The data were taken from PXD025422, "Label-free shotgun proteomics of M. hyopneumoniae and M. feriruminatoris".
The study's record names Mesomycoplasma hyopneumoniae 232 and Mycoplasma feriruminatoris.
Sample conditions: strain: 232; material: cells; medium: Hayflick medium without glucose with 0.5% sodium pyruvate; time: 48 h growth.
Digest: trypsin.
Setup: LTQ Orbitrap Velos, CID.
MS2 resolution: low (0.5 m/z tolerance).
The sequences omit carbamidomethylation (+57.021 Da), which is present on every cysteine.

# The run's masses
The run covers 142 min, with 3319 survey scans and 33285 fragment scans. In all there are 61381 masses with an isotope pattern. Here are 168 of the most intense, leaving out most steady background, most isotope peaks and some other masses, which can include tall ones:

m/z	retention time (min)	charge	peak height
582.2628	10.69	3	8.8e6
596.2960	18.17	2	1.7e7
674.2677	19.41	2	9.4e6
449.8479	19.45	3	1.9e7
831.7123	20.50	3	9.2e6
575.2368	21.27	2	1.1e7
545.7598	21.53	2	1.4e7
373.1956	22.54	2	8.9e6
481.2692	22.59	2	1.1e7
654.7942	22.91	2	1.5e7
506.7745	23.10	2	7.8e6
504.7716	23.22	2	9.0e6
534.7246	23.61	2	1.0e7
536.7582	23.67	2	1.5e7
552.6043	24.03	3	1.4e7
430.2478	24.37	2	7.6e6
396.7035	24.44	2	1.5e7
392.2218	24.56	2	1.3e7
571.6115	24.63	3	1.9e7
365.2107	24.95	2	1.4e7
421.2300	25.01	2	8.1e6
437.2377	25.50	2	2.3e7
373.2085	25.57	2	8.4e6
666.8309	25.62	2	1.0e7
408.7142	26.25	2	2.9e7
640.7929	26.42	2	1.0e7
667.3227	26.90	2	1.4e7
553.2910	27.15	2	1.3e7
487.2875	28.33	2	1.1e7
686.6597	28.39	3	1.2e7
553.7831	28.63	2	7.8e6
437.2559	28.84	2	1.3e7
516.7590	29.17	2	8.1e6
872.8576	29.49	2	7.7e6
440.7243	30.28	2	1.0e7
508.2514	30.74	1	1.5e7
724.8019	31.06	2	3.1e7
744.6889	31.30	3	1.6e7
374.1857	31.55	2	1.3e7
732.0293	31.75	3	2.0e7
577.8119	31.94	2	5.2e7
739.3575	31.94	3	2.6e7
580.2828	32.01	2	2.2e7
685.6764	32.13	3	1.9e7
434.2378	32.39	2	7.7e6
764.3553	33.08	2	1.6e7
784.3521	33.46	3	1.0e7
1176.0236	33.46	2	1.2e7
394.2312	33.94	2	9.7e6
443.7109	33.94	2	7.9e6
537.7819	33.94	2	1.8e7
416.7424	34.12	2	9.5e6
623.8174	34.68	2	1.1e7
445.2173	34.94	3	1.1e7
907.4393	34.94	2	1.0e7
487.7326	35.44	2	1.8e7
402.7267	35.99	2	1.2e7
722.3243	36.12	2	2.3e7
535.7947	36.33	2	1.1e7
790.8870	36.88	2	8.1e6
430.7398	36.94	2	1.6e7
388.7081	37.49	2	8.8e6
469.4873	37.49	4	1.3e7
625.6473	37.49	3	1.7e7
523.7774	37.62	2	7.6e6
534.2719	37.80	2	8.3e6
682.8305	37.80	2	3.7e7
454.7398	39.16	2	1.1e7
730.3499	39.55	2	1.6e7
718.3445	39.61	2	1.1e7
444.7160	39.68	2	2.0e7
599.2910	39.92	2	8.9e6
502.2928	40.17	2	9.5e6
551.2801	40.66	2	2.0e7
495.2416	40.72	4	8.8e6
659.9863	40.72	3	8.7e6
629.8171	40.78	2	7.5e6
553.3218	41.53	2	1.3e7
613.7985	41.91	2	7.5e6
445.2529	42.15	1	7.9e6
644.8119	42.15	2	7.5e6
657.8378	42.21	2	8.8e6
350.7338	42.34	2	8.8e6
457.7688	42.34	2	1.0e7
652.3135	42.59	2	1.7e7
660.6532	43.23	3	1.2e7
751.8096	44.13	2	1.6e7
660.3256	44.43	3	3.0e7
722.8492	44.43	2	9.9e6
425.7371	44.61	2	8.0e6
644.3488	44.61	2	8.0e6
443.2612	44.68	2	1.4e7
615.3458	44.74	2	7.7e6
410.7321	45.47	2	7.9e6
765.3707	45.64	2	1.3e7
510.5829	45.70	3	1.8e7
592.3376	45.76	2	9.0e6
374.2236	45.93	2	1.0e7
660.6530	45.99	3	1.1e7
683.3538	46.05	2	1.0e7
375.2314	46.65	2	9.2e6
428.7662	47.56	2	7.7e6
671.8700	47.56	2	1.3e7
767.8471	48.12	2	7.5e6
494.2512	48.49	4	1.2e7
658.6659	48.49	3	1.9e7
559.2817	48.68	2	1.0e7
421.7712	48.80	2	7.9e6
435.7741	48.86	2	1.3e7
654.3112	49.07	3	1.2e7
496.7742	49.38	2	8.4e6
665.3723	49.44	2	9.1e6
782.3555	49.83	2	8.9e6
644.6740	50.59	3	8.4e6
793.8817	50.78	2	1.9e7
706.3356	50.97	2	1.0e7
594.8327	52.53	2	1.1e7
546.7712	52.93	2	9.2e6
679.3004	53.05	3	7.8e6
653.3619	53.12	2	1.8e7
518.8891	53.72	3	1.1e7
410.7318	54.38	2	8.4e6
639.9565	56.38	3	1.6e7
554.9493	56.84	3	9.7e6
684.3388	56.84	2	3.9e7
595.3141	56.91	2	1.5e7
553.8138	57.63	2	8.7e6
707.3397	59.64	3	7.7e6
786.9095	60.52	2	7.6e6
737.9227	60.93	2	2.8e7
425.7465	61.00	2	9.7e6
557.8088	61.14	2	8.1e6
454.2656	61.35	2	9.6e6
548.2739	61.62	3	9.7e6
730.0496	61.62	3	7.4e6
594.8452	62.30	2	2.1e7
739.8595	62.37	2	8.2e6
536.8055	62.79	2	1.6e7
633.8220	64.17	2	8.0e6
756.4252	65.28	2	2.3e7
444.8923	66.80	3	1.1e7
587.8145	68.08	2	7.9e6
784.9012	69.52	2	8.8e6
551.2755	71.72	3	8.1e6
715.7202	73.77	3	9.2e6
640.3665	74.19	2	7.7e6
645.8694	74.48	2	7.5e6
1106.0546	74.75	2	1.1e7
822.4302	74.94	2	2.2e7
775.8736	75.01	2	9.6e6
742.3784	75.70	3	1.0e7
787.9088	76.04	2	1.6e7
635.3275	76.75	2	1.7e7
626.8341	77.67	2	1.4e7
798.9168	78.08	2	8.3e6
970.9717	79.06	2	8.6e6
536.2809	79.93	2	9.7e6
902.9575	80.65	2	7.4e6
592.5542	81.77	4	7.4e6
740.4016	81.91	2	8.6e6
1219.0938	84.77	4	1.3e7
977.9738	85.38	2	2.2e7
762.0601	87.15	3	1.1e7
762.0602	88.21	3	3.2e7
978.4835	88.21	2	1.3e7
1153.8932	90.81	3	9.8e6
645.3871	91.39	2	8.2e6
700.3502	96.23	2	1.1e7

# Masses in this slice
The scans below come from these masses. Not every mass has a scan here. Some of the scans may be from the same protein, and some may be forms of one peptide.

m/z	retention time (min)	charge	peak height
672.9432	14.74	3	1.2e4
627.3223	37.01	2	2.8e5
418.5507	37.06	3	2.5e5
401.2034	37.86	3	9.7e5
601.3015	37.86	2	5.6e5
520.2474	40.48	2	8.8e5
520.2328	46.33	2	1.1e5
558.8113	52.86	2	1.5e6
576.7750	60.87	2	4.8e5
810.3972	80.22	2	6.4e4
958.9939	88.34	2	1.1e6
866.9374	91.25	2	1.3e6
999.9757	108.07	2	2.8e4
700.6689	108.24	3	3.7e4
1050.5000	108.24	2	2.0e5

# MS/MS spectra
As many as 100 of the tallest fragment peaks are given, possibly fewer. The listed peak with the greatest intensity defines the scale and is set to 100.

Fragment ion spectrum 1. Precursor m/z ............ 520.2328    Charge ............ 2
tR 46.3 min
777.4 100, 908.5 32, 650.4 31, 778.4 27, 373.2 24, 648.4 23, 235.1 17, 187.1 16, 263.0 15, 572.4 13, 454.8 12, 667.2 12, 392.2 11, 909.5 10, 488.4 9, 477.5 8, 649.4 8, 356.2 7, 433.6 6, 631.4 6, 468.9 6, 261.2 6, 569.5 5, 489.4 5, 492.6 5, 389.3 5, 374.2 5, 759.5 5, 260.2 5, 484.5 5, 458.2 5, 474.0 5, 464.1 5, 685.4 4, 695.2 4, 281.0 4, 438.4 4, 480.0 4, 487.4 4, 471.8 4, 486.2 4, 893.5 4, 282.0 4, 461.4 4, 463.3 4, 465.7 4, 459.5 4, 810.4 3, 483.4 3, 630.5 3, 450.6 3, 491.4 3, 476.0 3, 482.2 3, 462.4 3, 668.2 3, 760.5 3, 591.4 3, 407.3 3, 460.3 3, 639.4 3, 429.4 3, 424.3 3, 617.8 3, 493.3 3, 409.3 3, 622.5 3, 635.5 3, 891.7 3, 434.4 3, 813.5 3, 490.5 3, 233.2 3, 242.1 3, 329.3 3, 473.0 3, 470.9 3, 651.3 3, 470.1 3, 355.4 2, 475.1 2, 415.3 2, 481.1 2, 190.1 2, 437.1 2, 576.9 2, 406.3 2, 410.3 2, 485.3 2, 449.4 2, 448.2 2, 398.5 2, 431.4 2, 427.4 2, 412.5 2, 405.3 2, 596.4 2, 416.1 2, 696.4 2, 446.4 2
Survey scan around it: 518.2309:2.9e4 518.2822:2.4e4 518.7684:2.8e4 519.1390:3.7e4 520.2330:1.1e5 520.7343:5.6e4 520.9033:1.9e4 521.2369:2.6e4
Candidate: MMEQFPEK, confident, 99%
Source protein: Inorganic pyrophosphatase (ppa, Q5ZZT5, Mesomycoplasma hyopneumoniae)
What each peak is:
235.1  a(2)
263.0  b(2)
356.2  y(3)-NH3
373.2  y(3)
392.2  b(3)
454.8  y(7)^2
631.4  y(5)-NH3
648.4  y(5)
667.2  b(5)
668.2  b(5) iso1
777.4  y(6)
778.4  y(6) iso1
893.5  b(7)
908.5  y(7)
909.5  y(7) iso1

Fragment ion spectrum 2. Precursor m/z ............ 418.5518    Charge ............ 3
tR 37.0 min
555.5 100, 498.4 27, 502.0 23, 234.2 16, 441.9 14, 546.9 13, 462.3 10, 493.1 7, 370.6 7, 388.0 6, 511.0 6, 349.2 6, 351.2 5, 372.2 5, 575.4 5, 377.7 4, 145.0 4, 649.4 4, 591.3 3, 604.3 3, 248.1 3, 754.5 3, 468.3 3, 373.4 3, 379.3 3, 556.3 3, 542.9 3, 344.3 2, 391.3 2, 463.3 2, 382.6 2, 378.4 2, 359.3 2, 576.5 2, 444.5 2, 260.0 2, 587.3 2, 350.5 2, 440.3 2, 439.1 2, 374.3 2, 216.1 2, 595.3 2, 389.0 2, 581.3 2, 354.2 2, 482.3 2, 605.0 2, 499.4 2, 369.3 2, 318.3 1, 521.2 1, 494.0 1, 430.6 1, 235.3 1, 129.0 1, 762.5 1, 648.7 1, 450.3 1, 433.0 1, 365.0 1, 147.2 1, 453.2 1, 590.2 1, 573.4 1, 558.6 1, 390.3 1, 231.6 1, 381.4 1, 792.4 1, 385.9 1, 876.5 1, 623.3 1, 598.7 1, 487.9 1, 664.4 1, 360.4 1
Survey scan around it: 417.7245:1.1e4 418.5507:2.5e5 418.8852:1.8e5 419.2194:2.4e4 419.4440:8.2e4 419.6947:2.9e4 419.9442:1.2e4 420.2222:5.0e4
Candidate: GSNIKYELDSK, confident, 99%
Source protein: Inorganic pyrophosphatase (ppa, Q5ZZT5, Mesomycoplasma hyopneumoniae)
What each peak is:
145.0  b(2)
234.2  y(2)
349.2  y(3)
372.2  b(4)
377.7  y(6)^2
441.9  y(7)^2
462.3  y(4)
463.3  y(4) iso1
498.4  y(8)^2
502.0  b(9)-H2O^2
511.0  b(9)^2
555.5  y(9)^2
591.3  y(5)
754.5  y(6)

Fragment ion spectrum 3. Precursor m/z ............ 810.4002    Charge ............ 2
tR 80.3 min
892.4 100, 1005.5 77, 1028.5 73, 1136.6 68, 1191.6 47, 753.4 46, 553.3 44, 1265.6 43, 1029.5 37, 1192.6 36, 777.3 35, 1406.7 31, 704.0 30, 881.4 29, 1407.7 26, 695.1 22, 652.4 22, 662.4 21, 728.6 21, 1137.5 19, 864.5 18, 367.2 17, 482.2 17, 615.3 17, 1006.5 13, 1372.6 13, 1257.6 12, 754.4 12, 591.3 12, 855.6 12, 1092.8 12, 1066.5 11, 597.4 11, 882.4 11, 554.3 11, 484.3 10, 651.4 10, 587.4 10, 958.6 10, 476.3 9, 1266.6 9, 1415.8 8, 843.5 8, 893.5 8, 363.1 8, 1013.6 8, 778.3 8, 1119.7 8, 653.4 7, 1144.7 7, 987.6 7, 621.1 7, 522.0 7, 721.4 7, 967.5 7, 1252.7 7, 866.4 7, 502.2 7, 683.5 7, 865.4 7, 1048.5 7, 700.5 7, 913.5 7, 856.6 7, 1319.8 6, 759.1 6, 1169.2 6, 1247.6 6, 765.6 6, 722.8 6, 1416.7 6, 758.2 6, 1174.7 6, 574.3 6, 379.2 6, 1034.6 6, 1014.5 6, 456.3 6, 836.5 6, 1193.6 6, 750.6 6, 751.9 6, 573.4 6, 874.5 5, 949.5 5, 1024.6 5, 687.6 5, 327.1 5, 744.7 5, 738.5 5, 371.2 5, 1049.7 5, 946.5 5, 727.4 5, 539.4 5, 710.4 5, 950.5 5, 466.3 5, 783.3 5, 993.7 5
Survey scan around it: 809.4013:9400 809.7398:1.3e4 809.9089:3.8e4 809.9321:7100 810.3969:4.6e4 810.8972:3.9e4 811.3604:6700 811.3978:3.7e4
Candidate: LGALEMIDDGEIDTK, confident, 99%
Source protein: Inorganic pyrophosphatase (ppa, Q5ZZT5, Mesomycoplasma hyopneumoniae)
What each peak is:
363.1  y(3)
456.3  a(5)
466.3  b(5)-H2O
476.3  y(4)
484.3  b(5)
587.4  a(6) or y(5)-H2O
597.4  b(6)-H2O
615.3  b(6)
662.4  y(6)
710.4  b(7)-H2O
728.6  b(7)
777.3  y(7)
778.3  y(7) iso1
843.5  b(8)
874.5  y(8)-H2O
892.4  y(8)
893.5  y(8) iso1
958.6  b(9)
1005.5  y(9)
1006.5  y(9) iso1
1136.6  y(10)
1137.5  y(10) iso1
1144.7  b(11)
1247.6  y(11)-H2O
1257.6  b(12)
1265.6  y(11)
1266.6  y(11) iso1
1372.6  b(13)

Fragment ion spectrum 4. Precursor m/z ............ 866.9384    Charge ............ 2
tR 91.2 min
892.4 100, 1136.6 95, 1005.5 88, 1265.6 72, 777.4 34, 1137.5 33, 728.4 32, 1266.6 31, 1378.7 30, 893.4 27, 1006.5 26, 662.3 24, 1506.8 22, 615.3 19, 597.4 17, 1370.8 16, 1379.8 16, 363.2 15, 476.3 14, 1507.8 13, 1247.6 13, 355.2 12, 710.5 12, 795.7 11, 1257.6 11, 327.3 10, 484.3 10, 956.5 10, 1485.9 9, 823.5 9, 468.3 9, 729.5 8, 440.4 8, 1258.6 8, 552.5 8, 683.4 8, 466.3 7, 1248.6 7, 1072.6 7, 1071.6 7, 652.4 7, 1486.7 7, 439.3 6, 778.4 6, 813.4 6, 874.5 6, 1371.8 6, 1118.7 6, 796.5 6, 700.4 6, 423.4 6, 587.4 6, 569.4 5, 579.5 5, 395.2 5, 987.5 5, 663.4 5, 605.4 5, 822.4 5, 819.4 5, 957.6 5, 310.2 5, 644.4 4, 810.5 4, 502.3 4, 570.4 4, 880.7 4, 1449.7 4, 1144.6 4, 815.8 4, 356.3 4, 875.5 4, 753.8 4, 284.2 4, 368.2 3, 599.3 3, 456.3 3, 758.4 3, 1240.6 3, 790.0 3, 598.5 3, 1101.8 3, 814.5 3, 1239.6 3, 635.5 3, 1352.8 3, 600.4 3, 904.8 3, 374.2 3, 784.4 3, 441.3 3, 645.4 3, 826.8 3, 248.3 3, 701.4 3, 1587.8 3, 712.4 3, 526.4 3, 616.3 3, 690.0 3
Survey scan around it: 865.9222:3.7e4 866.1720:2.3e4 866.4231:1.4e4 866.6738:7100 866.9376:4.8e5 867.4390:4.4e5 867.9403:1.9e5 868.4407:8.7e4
Relative to scan 3, this peptide measures about 113.08 Da heavier. Shared peaks include scan 3's y(3), y(4), y(6), y(7), y(8), y(9), y(10) and y(11). Shifted by that mass: that scan's b(5) to 597.4 (b(6) here), b(6) to 728.4 (b(7) here), b(8) to 956.5 (b(9) here), b(9) to 1071.6 (b(10) here), b(11) to 1257.6 (b(12) here).
Candidate: LLGALEMIDDGEIDTK, confident, 99%
Source protein: Inorganic pyrophosphatase (ppa, Q5ZZT5, Mesomycoplasma hyopneumoniae)
What each peak is:
248.3  y(2)
284.2  b(3)
327.3  a(4)
355.2  b(4)
356.3  b(4) iso1
363.2  y(3)
440.4  a(5)
468.3  b(5)
476.3  y(4)
569.4  a(6)
579.5  b(6)-H2O
587.4  y(5)-H2O
597.4  b(6)
598.5  b(6) iso1
605.4  y(5)
644.4  y(6)-H2O
662.3  y(6)
663.4  y(6) iso1
690.0  y(12)^2
700.4  a(7)
710.5  b(7)-H2O
728.4  b(7)
729.5  b(7) iso1
753.8  y(14)^2
777.4  y(7)
778.4  y(7) iso1
810.5  y(15)^2
823.5  b(8)-H2O
892.4  y(8)
893.4  y(8) iso1
956.5  b(9)
957.6  b(9) iso1
987.5  y(9)-H2O
1005.5  y(9)
1006.5  y(9) iso1
1071.6  b(10)
1136.6  y(10)
1137.5  y(10) iso1
1239.6  b(12)-H2O
1247.6  y(11)-H2O
1257.6  b(12)
1258.6  b(12) iso1
1265.6  y(11)
1266.6  y(11) iso1
1352.8  b(13)-H2O
1370.8  b(13)
1371.8  b(13) iso1
1378.7  y(12)
1379.8  y(12) iso1
1449.7  y(13)
1485.9  b(14)
1486.7  b(14) iso1
1506.8  y(14)
1507.8  y(14) iso1

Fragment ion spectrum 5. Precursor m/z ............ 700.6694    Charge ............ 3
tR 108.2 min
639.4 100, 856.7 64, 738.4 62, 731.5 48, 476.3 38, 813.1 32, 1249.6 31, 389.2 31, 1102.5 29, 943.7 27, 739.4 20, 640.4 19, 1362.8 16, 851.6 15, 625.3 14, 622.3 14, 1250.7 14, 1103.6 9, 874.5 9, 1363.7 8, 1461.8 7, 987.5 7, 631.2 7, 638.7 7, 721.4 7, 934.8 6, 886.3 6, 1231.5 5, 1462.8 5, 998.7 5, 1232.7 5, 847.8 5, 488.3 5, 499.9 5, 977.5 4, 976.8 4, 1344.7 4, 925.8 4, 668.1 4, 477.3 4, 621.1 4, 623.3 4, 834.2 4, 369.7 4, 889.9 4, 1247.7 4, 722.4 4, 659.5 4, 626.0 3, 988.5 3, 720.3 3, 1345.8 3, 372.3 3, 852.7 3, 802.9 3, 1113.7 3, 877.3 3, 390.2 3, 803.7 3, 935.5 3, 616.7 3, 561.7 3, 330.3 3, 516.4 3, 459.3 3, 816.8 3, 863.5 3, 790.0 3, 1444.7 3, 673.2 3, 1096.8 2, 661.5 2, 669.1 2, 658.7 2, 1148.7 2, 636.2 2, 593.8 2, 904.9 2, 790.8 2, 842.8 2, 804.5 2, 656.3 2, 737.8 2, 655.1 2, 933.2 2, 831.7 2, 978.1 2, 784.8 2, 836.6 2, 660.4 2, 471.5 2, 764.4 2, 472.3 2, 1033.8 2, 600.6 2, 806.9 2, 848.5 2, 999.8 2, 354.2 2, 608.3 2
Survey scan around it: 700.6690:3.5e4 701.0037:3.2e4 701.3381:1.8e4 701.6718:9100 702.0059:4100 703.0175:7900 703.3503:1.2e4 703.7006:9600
Candidate: TLDWDGDALDFLVYSNQK, confident, 99%
Source protein: Inorganic pyrophosphatase (ppa, Q5ZZT5, Mesomycoplasma hyopneumoniae)
What each peak is:
330.3  b(3)
389.2  y(3)
390.2  y(3) iso1
476.3  y(4)
477.3  y(4) iso1
516.4  b(4)
622.3  y(5)-NH3
623.3  y(5)-NH3 iso1
625.3  b(11)^2
631.2  b(5)
639.4  y(5)
640.4  y(5) iso1
731.5  b(13)^2
738.4  y(6)
739.4  y(6) iso1
813.1  b(14)^2
851.6  y(7)
852.7  y(7) iso1
856.7  b(15)^2
874.5  b(8)
943.7  y(16)^2
987.5  b(9)
988.5  b(9) iso1
998.7  y(8)
999.8  y(8) iso1
1102.5  b(10)
1103.6  b(10) iso1
1113.7  y(9)
1249.6  b(11)
1250.7  b(11) iso1
1362.8  b(12)
1363.7  b(12) iso1
1461.8  b(13)
1462.8  b(13) iso1

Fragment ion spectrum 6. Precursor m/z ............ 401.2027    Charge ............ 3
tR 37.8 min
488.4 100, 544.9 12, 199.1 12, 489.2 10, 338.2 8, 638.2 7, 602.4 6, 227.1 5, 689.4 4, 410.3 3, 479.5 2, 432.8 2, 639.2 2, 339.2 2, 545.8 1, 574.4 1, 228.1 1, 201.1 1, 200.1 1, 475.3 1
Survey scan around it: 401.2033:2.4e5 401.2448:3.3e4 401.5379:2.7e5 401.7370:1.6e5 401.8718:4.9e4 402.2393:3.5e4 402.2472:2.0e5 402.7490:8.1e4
Candidate: LIGVHNDDYR, probable, 90%
Source protein: Inorganic pyrophosphatase (ppa, Q5ZZT5, Mesomycoplasma hyopneumoniae)
What each peak is:
199.1  a(2)
338.2  y(2)
410.3  y(6)^2
488.4  y(8)^2
544.9  y(9)^2

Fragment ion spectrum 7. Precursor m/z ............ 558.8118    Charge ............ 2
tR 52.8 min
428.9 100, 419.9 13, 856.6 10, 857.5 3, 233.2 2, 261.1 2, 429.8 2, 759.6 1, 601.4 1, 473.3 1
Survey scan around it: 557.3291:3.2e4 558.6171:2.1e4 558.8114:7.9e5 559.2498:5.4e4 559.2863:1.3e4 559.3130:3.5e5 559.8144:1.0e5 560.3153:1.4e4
Candidate: FLPGTQLNAR, probable, 90%
Source protein: Inorganic pyrophosphatase (ppa, Q5ZZT5, Mesomycoplasma hyopneumoniae)
What each peak is:
233.2  a(2)
261.1  b(2)
419.9  y(8)-H2O^2
428.9  y(8)^2
473.3  y(4)
601.4  y(5)
856.6  y(8)
857.5  y(8) iso1

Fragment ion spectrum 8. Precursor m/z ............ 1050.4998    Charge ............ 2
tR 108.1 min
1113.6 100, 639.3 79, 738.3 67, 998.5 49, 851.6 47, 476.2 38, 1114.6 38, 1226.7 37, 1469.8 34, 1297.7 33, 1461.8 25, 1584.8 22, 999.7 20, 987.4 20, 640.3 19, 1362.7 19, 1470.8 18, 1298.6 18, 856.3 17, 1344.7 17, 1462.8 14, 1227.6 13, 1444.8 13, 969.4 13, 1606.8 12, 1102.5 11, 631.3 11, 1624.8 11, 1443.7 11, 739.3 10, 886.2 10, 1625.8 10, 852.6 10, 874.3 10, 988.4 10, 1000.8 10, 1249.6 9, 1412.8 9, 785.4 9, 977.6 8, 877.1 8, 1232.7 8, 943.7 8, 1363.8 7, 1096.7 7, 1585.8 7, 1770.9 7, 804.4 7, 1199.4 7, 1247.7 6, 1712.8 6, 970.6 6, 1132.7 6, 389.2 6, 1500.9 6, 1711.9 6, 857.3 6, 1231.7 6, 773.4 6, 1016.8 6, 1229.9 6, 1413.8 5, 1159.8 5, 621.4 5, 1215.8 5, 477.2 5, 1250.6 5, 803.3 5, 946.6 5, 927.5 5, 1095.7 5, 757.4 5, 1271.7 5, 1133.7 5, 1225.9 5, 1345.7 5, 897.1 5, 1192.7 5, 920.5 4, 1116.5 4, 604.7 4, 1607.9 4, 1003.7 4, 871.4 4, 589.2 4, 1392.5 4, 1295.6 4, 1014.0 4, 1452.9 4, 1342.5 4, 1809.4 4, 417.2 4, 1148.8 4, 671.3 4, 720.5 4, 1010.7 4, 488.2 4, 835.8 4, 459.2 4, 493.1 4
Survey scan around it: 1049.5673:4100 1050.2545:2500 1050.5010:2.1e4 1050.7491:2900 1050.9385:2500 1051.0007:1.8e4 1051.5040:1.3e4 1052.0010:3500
Same neutral mass as scan 5, at another charge and at about the same time. Recurring here: scan 5's b(13), y(3), y(4), y(5), y(6), y(7), y(8) and y(9).
Candidate: TLDWDGDALDFLVYSNQK, confident, 99%
Source protein: Inorganic pyrophosphatase (ppa, Q5ZZT5, Mesomycoplasma hyopneumoniae)
What each peak is:
389.2  y(3)
459.2  y(4)-NH3
476.2  y(4)
477.2  y(4) iso1
488.2  a(4)
621.4  y(5)-H2O
631.3  b(5)
639.3  y(5)
640.3  y(5) iso1
720.5  y(6)-H2O
738.3  y(6)
739.3  y(6) iso1
785.4  b(7)-H2O
803.3  b(7)
851.6  y(7)
852.6  y(7) iso1
856.3  b(8)-H2O
857.3  b(8)-H2O iso1
874.3  b(8)
886.2  y(15)^2
969.4  b(9)-H2O
987.4  b(9)
988.4  b(9) iso1
998.5  y(8)
1096.7  y(9)-NH3
1102.5  b(10)
1113.6  y(9)
1114.6  y(9) iso1
1226.7  y(10)
1227.6  y(10) iso1
1231.7  b(11)-H2O
1249.6  b(11)
1250.6  b(11) iso1
1297.7  y(11)
1298.6  y(11) iso1
1344.7  b(12)-H2O
1345.7  b(12)-H2O iso1
1362.7  b(12)
1363.8  b(12) iso1
1412.8  y(12)
1413.8  y(12) iso1
1443.7  b(13)-H2O
1461.8  b(13)
1462.8  b(13) iso1
1469.8  y(13)
1470.8  y(13) iso1
1584.8  y(14)
1585.8  y(14) iso1
1606.8  b(14)-H2O
1607.9  b(14)-H2O iso1
1624.8  b(14)
1625.8  b(14) iso1
1711.9  b(15)
1712.8  b(15) iso1
1770.9  y(15)

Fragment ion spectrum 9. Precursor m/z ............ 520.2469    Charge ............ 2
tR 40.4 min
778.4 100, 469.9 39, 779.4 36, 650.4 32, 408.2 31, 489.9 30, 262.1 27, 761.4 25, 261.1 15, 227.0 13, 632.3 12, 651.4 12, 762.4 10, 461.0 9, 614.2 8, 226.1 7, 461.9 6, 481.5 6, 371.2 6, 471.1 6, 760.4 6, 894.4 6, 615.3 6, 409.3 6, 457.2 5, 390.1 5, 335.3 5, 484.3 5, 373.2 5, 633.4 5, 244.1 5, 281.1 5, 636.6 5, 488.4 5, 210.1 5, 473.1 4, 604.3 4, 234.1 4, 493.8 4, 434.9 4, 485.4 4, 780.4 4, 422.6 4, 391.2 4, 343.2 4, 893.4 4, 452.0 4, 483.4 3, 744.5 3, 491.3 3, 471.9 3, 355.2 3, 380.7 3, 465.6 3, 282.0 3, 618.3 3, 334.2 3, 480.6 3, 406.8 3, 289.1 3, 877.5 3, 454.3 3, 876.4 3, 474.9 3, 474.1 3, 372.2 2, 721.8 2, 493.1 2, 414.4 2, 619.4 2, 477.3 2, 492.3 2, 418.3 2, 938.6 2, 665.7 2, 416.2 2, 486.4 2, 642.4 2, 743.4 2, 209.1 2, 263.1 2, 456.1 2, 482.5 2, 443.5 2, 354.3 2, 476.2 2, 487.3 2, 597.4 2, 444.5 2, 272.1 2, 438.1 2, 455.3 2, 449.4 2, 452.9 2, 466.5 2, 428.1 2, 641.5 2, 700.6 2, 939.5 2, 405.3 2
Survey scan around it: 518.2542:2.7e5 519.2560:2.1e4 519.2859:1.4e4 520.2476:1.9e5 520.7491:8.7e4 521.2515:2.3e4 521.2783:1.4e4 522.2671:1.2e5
Candidate: TCQELFNK, confident, 99%
Source protein: Inorganic pyrophosphatase (ppa, Q5ZZT5, Mesomycoplasma hyopneumoniae)
What each peak is:
234.1  a(2)
261.1  y(2)
262.1  b(2)
373.2  b(3)-NH3
408.2  y(3)
409.3  y(3) iso1
469.9  y(7)^2
614.2  b(5)-H2O
632.3  b(5)
650.4  y(5)
651.4  y(5) iso1
760.4  y(6)-H2O
761.4  y(6)-NH3 or b(6)-H2O
778.4  y(6)
876.4  b(7)-NH3
893.4  b(7)

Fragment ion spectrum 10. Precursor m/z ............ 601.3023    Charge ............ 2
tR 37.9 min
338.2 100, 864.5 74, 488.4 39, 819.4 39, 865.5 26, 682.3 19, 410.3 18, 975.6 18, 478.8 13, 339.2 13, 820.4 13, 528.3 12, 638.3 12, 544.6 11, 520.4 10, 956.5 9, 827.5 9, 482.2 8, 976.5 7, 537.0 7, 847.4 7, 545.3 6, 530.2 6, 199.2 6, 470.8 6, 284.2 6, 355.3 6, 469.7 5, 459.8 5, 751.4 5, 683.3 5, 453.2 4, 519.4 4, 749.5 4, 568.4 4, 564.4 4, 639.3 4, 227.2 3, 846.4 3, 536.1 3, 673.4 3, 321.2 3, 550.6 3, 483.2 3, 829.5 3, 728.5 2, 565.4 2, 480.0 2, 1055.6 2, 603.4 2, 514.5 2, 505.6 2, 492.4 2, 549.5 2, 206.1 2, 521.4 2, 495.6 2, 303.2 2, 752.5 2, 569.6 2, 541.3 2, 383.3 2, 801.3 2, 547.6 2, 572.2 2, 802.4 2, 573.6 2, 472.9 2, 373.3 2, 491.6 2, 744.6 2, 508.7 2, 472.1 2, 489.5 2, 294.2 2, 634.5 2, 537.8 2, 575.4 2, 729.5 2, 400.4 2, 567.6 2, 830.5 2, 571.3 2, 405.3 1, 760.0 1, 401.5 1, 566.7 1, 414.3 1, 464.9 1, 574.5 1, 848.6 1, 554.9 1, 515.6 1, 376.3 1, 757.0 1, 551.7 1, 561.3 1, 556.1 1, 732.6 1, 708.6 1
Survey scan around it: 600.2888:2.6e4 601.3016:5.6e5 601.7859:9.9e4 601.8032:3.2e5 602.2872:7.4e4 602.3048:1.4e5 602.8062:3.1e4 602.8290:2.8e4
The same neutral mass as scan 6, at another charge and at about the same time. Recurring here: scan 6's y(2), y(6)^2, y(8)^2 and y(9)^2.
Candidate: LIGVHNDDYR, confident, 99%
Source protein: Inorganic pyrophosphatase (ppa, Q5ZZT5, Mesomycoplasma hyopneumoniae)
What each peak is:
199.2  a(2)
227.2  b(2)
284.2  b(3)
321.2  y(2)-NH3
338.2  y(2)
355.3  a(4)
410.3  y(6)^2
453.2  y(3)
459.8  y(7)^2
488.4  y(8)^2
520.4  b(5)
521.4  b(5) iso1
544.6  y(9)^2
568.4  y(4)
682.3  y(5)
683.3  y(5) iso1
749.5  b(7)
819.4  y(6)
820.4  y(6) iso1
846.4  b(8)-H2O
847.4  b(8)-NH3
848.6  b(8)-NH3 iso1
864.5  b(8)
865.5  b(8) iso1
975.6  y(8)
976.5  y(8) iso1

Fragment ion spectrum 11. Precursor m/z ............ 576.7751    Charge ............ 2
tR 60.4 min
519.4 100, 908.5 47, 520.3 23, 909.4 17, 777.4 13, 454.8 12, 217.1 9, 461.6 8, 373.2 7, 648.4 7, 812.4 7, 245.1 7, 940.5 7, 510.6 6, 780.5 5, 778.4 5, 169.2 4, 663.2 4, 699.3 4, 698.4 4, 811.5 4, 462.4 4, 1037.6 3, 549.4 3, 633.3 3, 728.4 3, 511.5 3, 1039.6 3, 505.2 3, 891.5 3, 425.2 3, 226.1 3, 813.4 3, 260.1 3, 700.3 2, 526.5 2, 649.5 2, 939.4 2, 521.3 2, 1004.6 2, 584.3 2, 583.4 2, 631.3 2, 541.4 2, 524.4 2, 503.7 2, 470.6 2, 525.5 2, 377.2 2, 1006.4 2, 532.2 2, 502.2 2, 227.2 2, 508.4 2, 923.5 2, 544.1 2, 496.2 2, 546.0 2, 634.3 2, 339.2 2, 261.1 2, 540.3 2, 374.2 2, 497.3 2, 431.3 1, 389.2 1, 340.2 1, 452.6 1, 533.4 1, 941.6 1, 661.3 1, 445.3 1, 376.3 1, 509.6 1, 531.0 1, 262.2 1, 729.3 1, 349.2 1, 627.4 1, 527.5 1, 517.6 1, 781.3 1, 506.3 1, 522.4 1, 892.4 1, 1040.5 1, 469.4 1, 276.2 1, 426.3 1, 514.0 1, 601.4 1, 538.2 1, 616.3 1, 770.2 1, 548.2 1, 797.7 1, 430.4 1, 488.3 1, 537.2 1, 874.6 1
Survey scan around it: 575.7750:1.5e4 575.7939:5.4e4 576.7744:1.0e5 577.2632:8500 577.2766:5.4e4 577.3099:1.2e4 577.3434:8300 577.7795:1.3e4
Against scan 1, the neutral mass is about 113.08 Da heavier. Shared peaks include scan 1's y(3), y(5), y(6), y(7) and y(7)^2. Shifted by that mass: scan 1's b(3) to 505.2 (b(4) here), b(5) to 780.5 (b(6) here).
Candidate: LMMEQFPEK, confident, 99%
Source protein: Inorganic pyrophosphatase (ppa, Q5ZZT5, Mesomycoplasma hyopneumoniae)
What each peak is:
217.1  a(2)
245.1  b(2)
373.2  y(3)
374.2  y(3) iso1
454.8  y(7)^2
505.2  b(4)
506.3  b(4) iso1
520.3  y(4)
521.3  y(4) iso1
631.3  y(5)-NH3
633.3  b(5)
634.3  b(5) iso1
648.4  y(5)
649.5  y(5) iso1
777.4  y(6)
778.4  y(6) iso1
780.5  b(6)
781.3  b(6) iso1
891.5  y(7)-NH3
892.4  y(7)-NH3 iso1
908.5  y(7)
909.4  y(7) iso1
1039.6  y(8)
1040.5  y(8) iso1

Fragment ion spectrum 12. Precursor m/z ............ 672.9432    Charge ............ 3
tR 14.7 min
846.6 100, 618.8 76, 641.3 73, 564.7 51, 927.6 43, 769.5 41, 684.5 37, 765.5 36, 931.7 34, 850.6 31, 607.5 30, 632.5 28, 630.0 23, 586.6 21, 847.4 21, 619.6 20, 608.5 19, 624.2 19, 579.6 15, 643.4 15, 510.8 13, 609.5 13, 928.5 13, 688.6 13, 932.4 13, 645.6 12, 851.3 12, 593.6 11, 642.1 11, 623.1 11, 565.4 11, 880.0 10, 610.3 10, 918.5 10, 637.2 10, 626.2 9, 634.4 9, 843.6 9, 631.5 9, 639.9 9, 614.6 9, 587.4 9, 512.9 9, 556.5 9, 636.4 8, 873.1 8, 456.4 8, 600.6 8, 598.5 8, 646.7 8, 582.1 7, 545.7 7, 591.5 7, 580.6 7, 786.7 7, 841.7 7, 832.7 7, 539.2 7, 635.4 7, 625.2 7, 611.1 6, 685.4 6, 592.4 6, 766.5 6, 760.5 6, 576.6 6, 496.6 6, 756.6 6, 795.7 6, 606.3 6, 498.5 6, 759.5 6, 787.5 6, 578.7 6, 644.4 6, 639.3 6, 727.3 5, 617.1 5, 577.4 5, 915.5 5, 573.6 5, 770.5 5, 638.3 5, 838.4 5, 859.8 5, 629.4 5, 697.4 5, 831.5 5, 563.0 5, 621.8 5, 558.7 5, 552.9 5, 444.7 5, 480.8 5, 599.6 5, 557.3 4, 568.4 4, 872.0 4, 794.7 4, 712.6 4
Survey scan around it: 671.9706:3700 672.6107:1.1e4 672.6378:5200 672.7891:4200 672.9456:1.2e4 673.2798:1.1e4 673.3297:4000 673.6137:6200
Candidate: not identified

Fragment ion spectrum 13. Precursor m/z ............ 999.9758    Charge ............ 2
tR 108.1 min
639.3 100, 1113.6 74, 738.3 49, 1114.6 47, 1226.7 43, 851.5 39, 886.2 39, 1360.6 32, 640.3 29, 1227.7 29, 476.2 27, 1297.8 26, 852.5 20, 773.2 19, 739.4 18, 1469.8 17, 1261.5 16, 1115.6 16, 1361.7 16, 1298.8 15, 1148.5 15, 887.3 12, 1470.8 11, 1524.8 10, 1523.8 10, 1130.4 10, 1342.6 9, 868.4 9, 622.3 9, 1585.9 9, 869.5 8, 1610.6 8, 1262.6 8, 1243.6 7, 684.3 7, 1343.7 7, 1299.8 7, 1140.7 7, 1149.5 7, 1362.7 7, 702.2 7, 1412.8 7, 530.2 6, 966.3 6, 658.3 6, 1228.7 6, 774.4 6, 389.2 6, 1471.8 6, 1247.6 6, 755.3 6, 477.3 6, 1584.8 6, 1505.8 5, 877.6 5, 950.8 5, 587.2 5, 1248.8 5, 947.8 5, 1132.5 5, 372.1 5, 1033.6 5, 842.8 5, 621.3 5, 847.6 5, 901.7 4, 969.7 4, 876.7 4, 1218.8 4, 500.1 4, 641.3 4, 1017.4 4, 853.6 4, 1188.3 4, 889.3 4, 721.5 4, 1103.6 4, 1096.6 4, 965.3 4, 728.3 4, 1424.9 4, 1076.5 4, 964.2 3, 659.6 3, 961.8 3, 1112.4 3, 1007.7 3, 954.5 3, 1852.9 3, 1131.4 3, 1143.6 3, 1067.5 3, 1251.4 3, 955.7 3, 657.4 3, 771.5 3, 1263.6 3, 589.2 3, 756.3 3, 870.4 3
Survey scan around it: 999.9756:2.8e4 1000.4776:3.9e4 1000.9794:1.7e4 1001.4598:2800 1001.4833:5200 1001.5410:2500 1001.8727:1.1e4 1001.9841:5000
Relative to scan 8, the neutral mass is about 101.05 Da lighter. Recurring here: that scan's y(7), y(9), y(10), y(11), y(12), y(13), y(14) and y(15)^2. Shifted by that mass: scan 8's b(5) to 530.2 (b(4) here), b(7) to 702.2 (b(6) here), b(8) to 773.2 (b(7) here), b(11) to 1148.5 (b(10) here), b(12) to 1261.5 (b(11) here).
Candidate: LDWDGDALDFLVYSNQK, confident, 98%
Source protein: Inorganic pyrophosphatase (ppa, Q5ZZT5, Mesomycoplasma hyopneumoniae)
What each peak is:
372.1  y(3)-NH3
389.2  y(3)
476.2  y(4)
477.3  y(4) iso1
530.2  b(4)
587.2  b(5)
621.3  y(5)-H2O
622.3  y(5)-NH3
639.3  y(5)
640.3  y(5) iso1
684.3  b(6)-H2O
702.2  b(6)
738.3  y(6)
739.4  y(6) iso1
755.3  b(7)-H2O
773.2  b(7)
774.4  b(7) iso1
851.5  y(7)
852.5  y(7) iso1
868.4  b(8)-H2O
886.2  y(15)^2
1113.6  y(9)
1114.6  y(9) iso1
1130.4  b(10)-H2O
1131.4  b(10)-H2O iso1
1148.5  b(10)
1149.5  b(10) iso1
1226.7  y(10)
1227.7  y(10) iso1
1243.6  b(11)-H2O
1261.5  b(11)
1262.6  b(11) iso1
1297.8  y(11)
1298.8  y(11) iso1
1342.6  b(12)-H2O
1343.7  b(12)-H2O iso1
1360.6  b(12)
1361.7  b(12) iso1
1412.8  y(12)
1469.8  y(13)
1470.8  y(13) iso1
1505.8  b(13)-H2O
1523.8  b(13)
1524.8  b(13) iso1
1584.8  y(14)
1610.6  b(14)
1852.9  b(16)

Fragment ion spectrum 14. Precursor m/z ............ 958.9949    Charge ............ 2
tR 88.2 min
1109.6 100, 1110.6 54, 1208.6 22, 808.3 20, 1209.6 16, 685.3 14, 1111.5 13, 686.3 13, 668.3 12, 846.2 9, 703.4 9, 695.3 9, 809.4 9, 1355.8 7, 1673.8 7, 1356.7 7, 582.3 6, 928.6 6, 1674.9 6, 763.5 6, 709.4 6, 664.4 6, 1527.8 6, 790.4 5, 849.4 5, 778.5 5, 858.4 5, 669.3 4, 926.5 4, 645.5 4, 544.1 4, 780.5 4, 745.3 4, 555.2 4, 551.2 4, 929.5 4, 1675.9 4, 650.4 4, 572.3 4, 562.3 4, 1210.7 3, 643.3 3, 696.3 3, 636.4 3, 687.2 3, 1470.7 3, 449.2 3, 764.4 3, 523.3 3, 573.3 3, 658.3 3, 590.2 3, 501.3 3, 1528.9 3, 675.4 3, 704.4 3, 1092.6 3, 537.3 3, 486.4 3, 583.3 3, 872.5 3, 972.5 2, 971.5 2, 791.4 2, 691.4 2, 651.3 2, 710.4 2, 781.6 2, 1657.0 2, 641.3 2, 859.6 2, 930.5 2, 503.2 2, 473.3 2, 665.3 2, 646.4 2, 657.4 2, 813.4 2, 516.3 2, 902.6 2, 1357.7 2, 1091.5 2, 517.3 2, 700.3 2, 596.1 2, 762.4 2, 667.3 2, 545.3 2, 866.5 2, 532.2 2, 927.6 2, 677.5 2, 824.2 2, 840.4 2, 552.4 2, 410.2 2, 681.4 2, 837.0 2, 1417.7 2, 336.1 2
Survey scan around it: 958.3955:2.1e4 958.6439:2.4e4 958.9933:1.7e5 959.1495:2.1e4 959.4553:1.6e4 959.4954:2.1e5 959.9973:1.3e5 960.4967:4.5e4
Candidate: ILYGDFVYPANYGSIPK, confident, 99%
Source protein: Inorganic pyrophosphatase (ppa, Q5ZZT5, Mesomycoplasma hyopneumoniae)
What each peak is:
501.3  y(5)
562.3  b(5)
664.4  y(6)
665.3  y(6) iso1
691.4  b(6)-H2O
709.4  b(6)
710.4  b(6) iso1
778.5  y(7)
780.5  a(7)
790.4  b(7)-H2O
808.3  b(7)
809.4  b(7) iso1
846.2  y(15)^2
849.4  y(8)
928.6  y(9)-H2O
971.5  b(8)
1092.6  y(10)-NH3
1109.6  y(10)
1110.6  y(10) iso1
1208.6  y(11)
1209.6  y(11) iso1
1355.8  y(12)
1356.7  y(12) iso1
1470.7  y(13)
1527.8  y(14)
1528.9  y(14) iso1

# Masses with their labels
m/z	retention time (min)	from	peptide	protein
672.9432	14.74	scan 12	unassigned	-
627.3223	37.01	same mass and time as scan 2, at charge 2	GSNIKYELDSK	ppa
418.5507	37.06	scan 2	GSNIKYELDSK	ppa
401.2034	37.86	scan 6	LIGVHNDDYR	ppa
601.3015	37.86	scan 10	LIGVHNDDYR	ppa
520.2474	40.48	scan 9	TCQELFNK	ppa
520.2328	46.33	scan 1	MMEQFPEK	ppa
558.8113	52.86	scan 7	FLPGTQLNAR	ppa
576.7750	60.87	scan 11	LMMEQFPEK	ppa
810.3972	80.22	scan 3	LGALEMIDDGEIDTK	ppa
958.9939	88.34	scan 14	ILYGDFVYPANYGSIPK	ppa
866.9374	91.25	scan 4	LLGALEMIDDGEIDTK	ppa
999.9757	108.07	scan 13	LDWDGDALDFLVYSNQK	ppa
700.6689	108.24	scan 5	TLDWDGDALDFLVYSNQK	ppa
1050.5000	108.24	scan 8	TLDWDGDALDFLVYSNQK	ppa

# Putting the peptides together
- Scans 1, 2, 3, 4, 5, 6, 7, 8, 9, 10, 11, 13 and 14: 11 peptides of Inorganic pyrophosphatase (ppa, Q5ZZT5, Mesomycoplasma hyopneumoniae). These scans cover residues 15-25, 34-104, 155-162 and 174-182 of its 185 residues.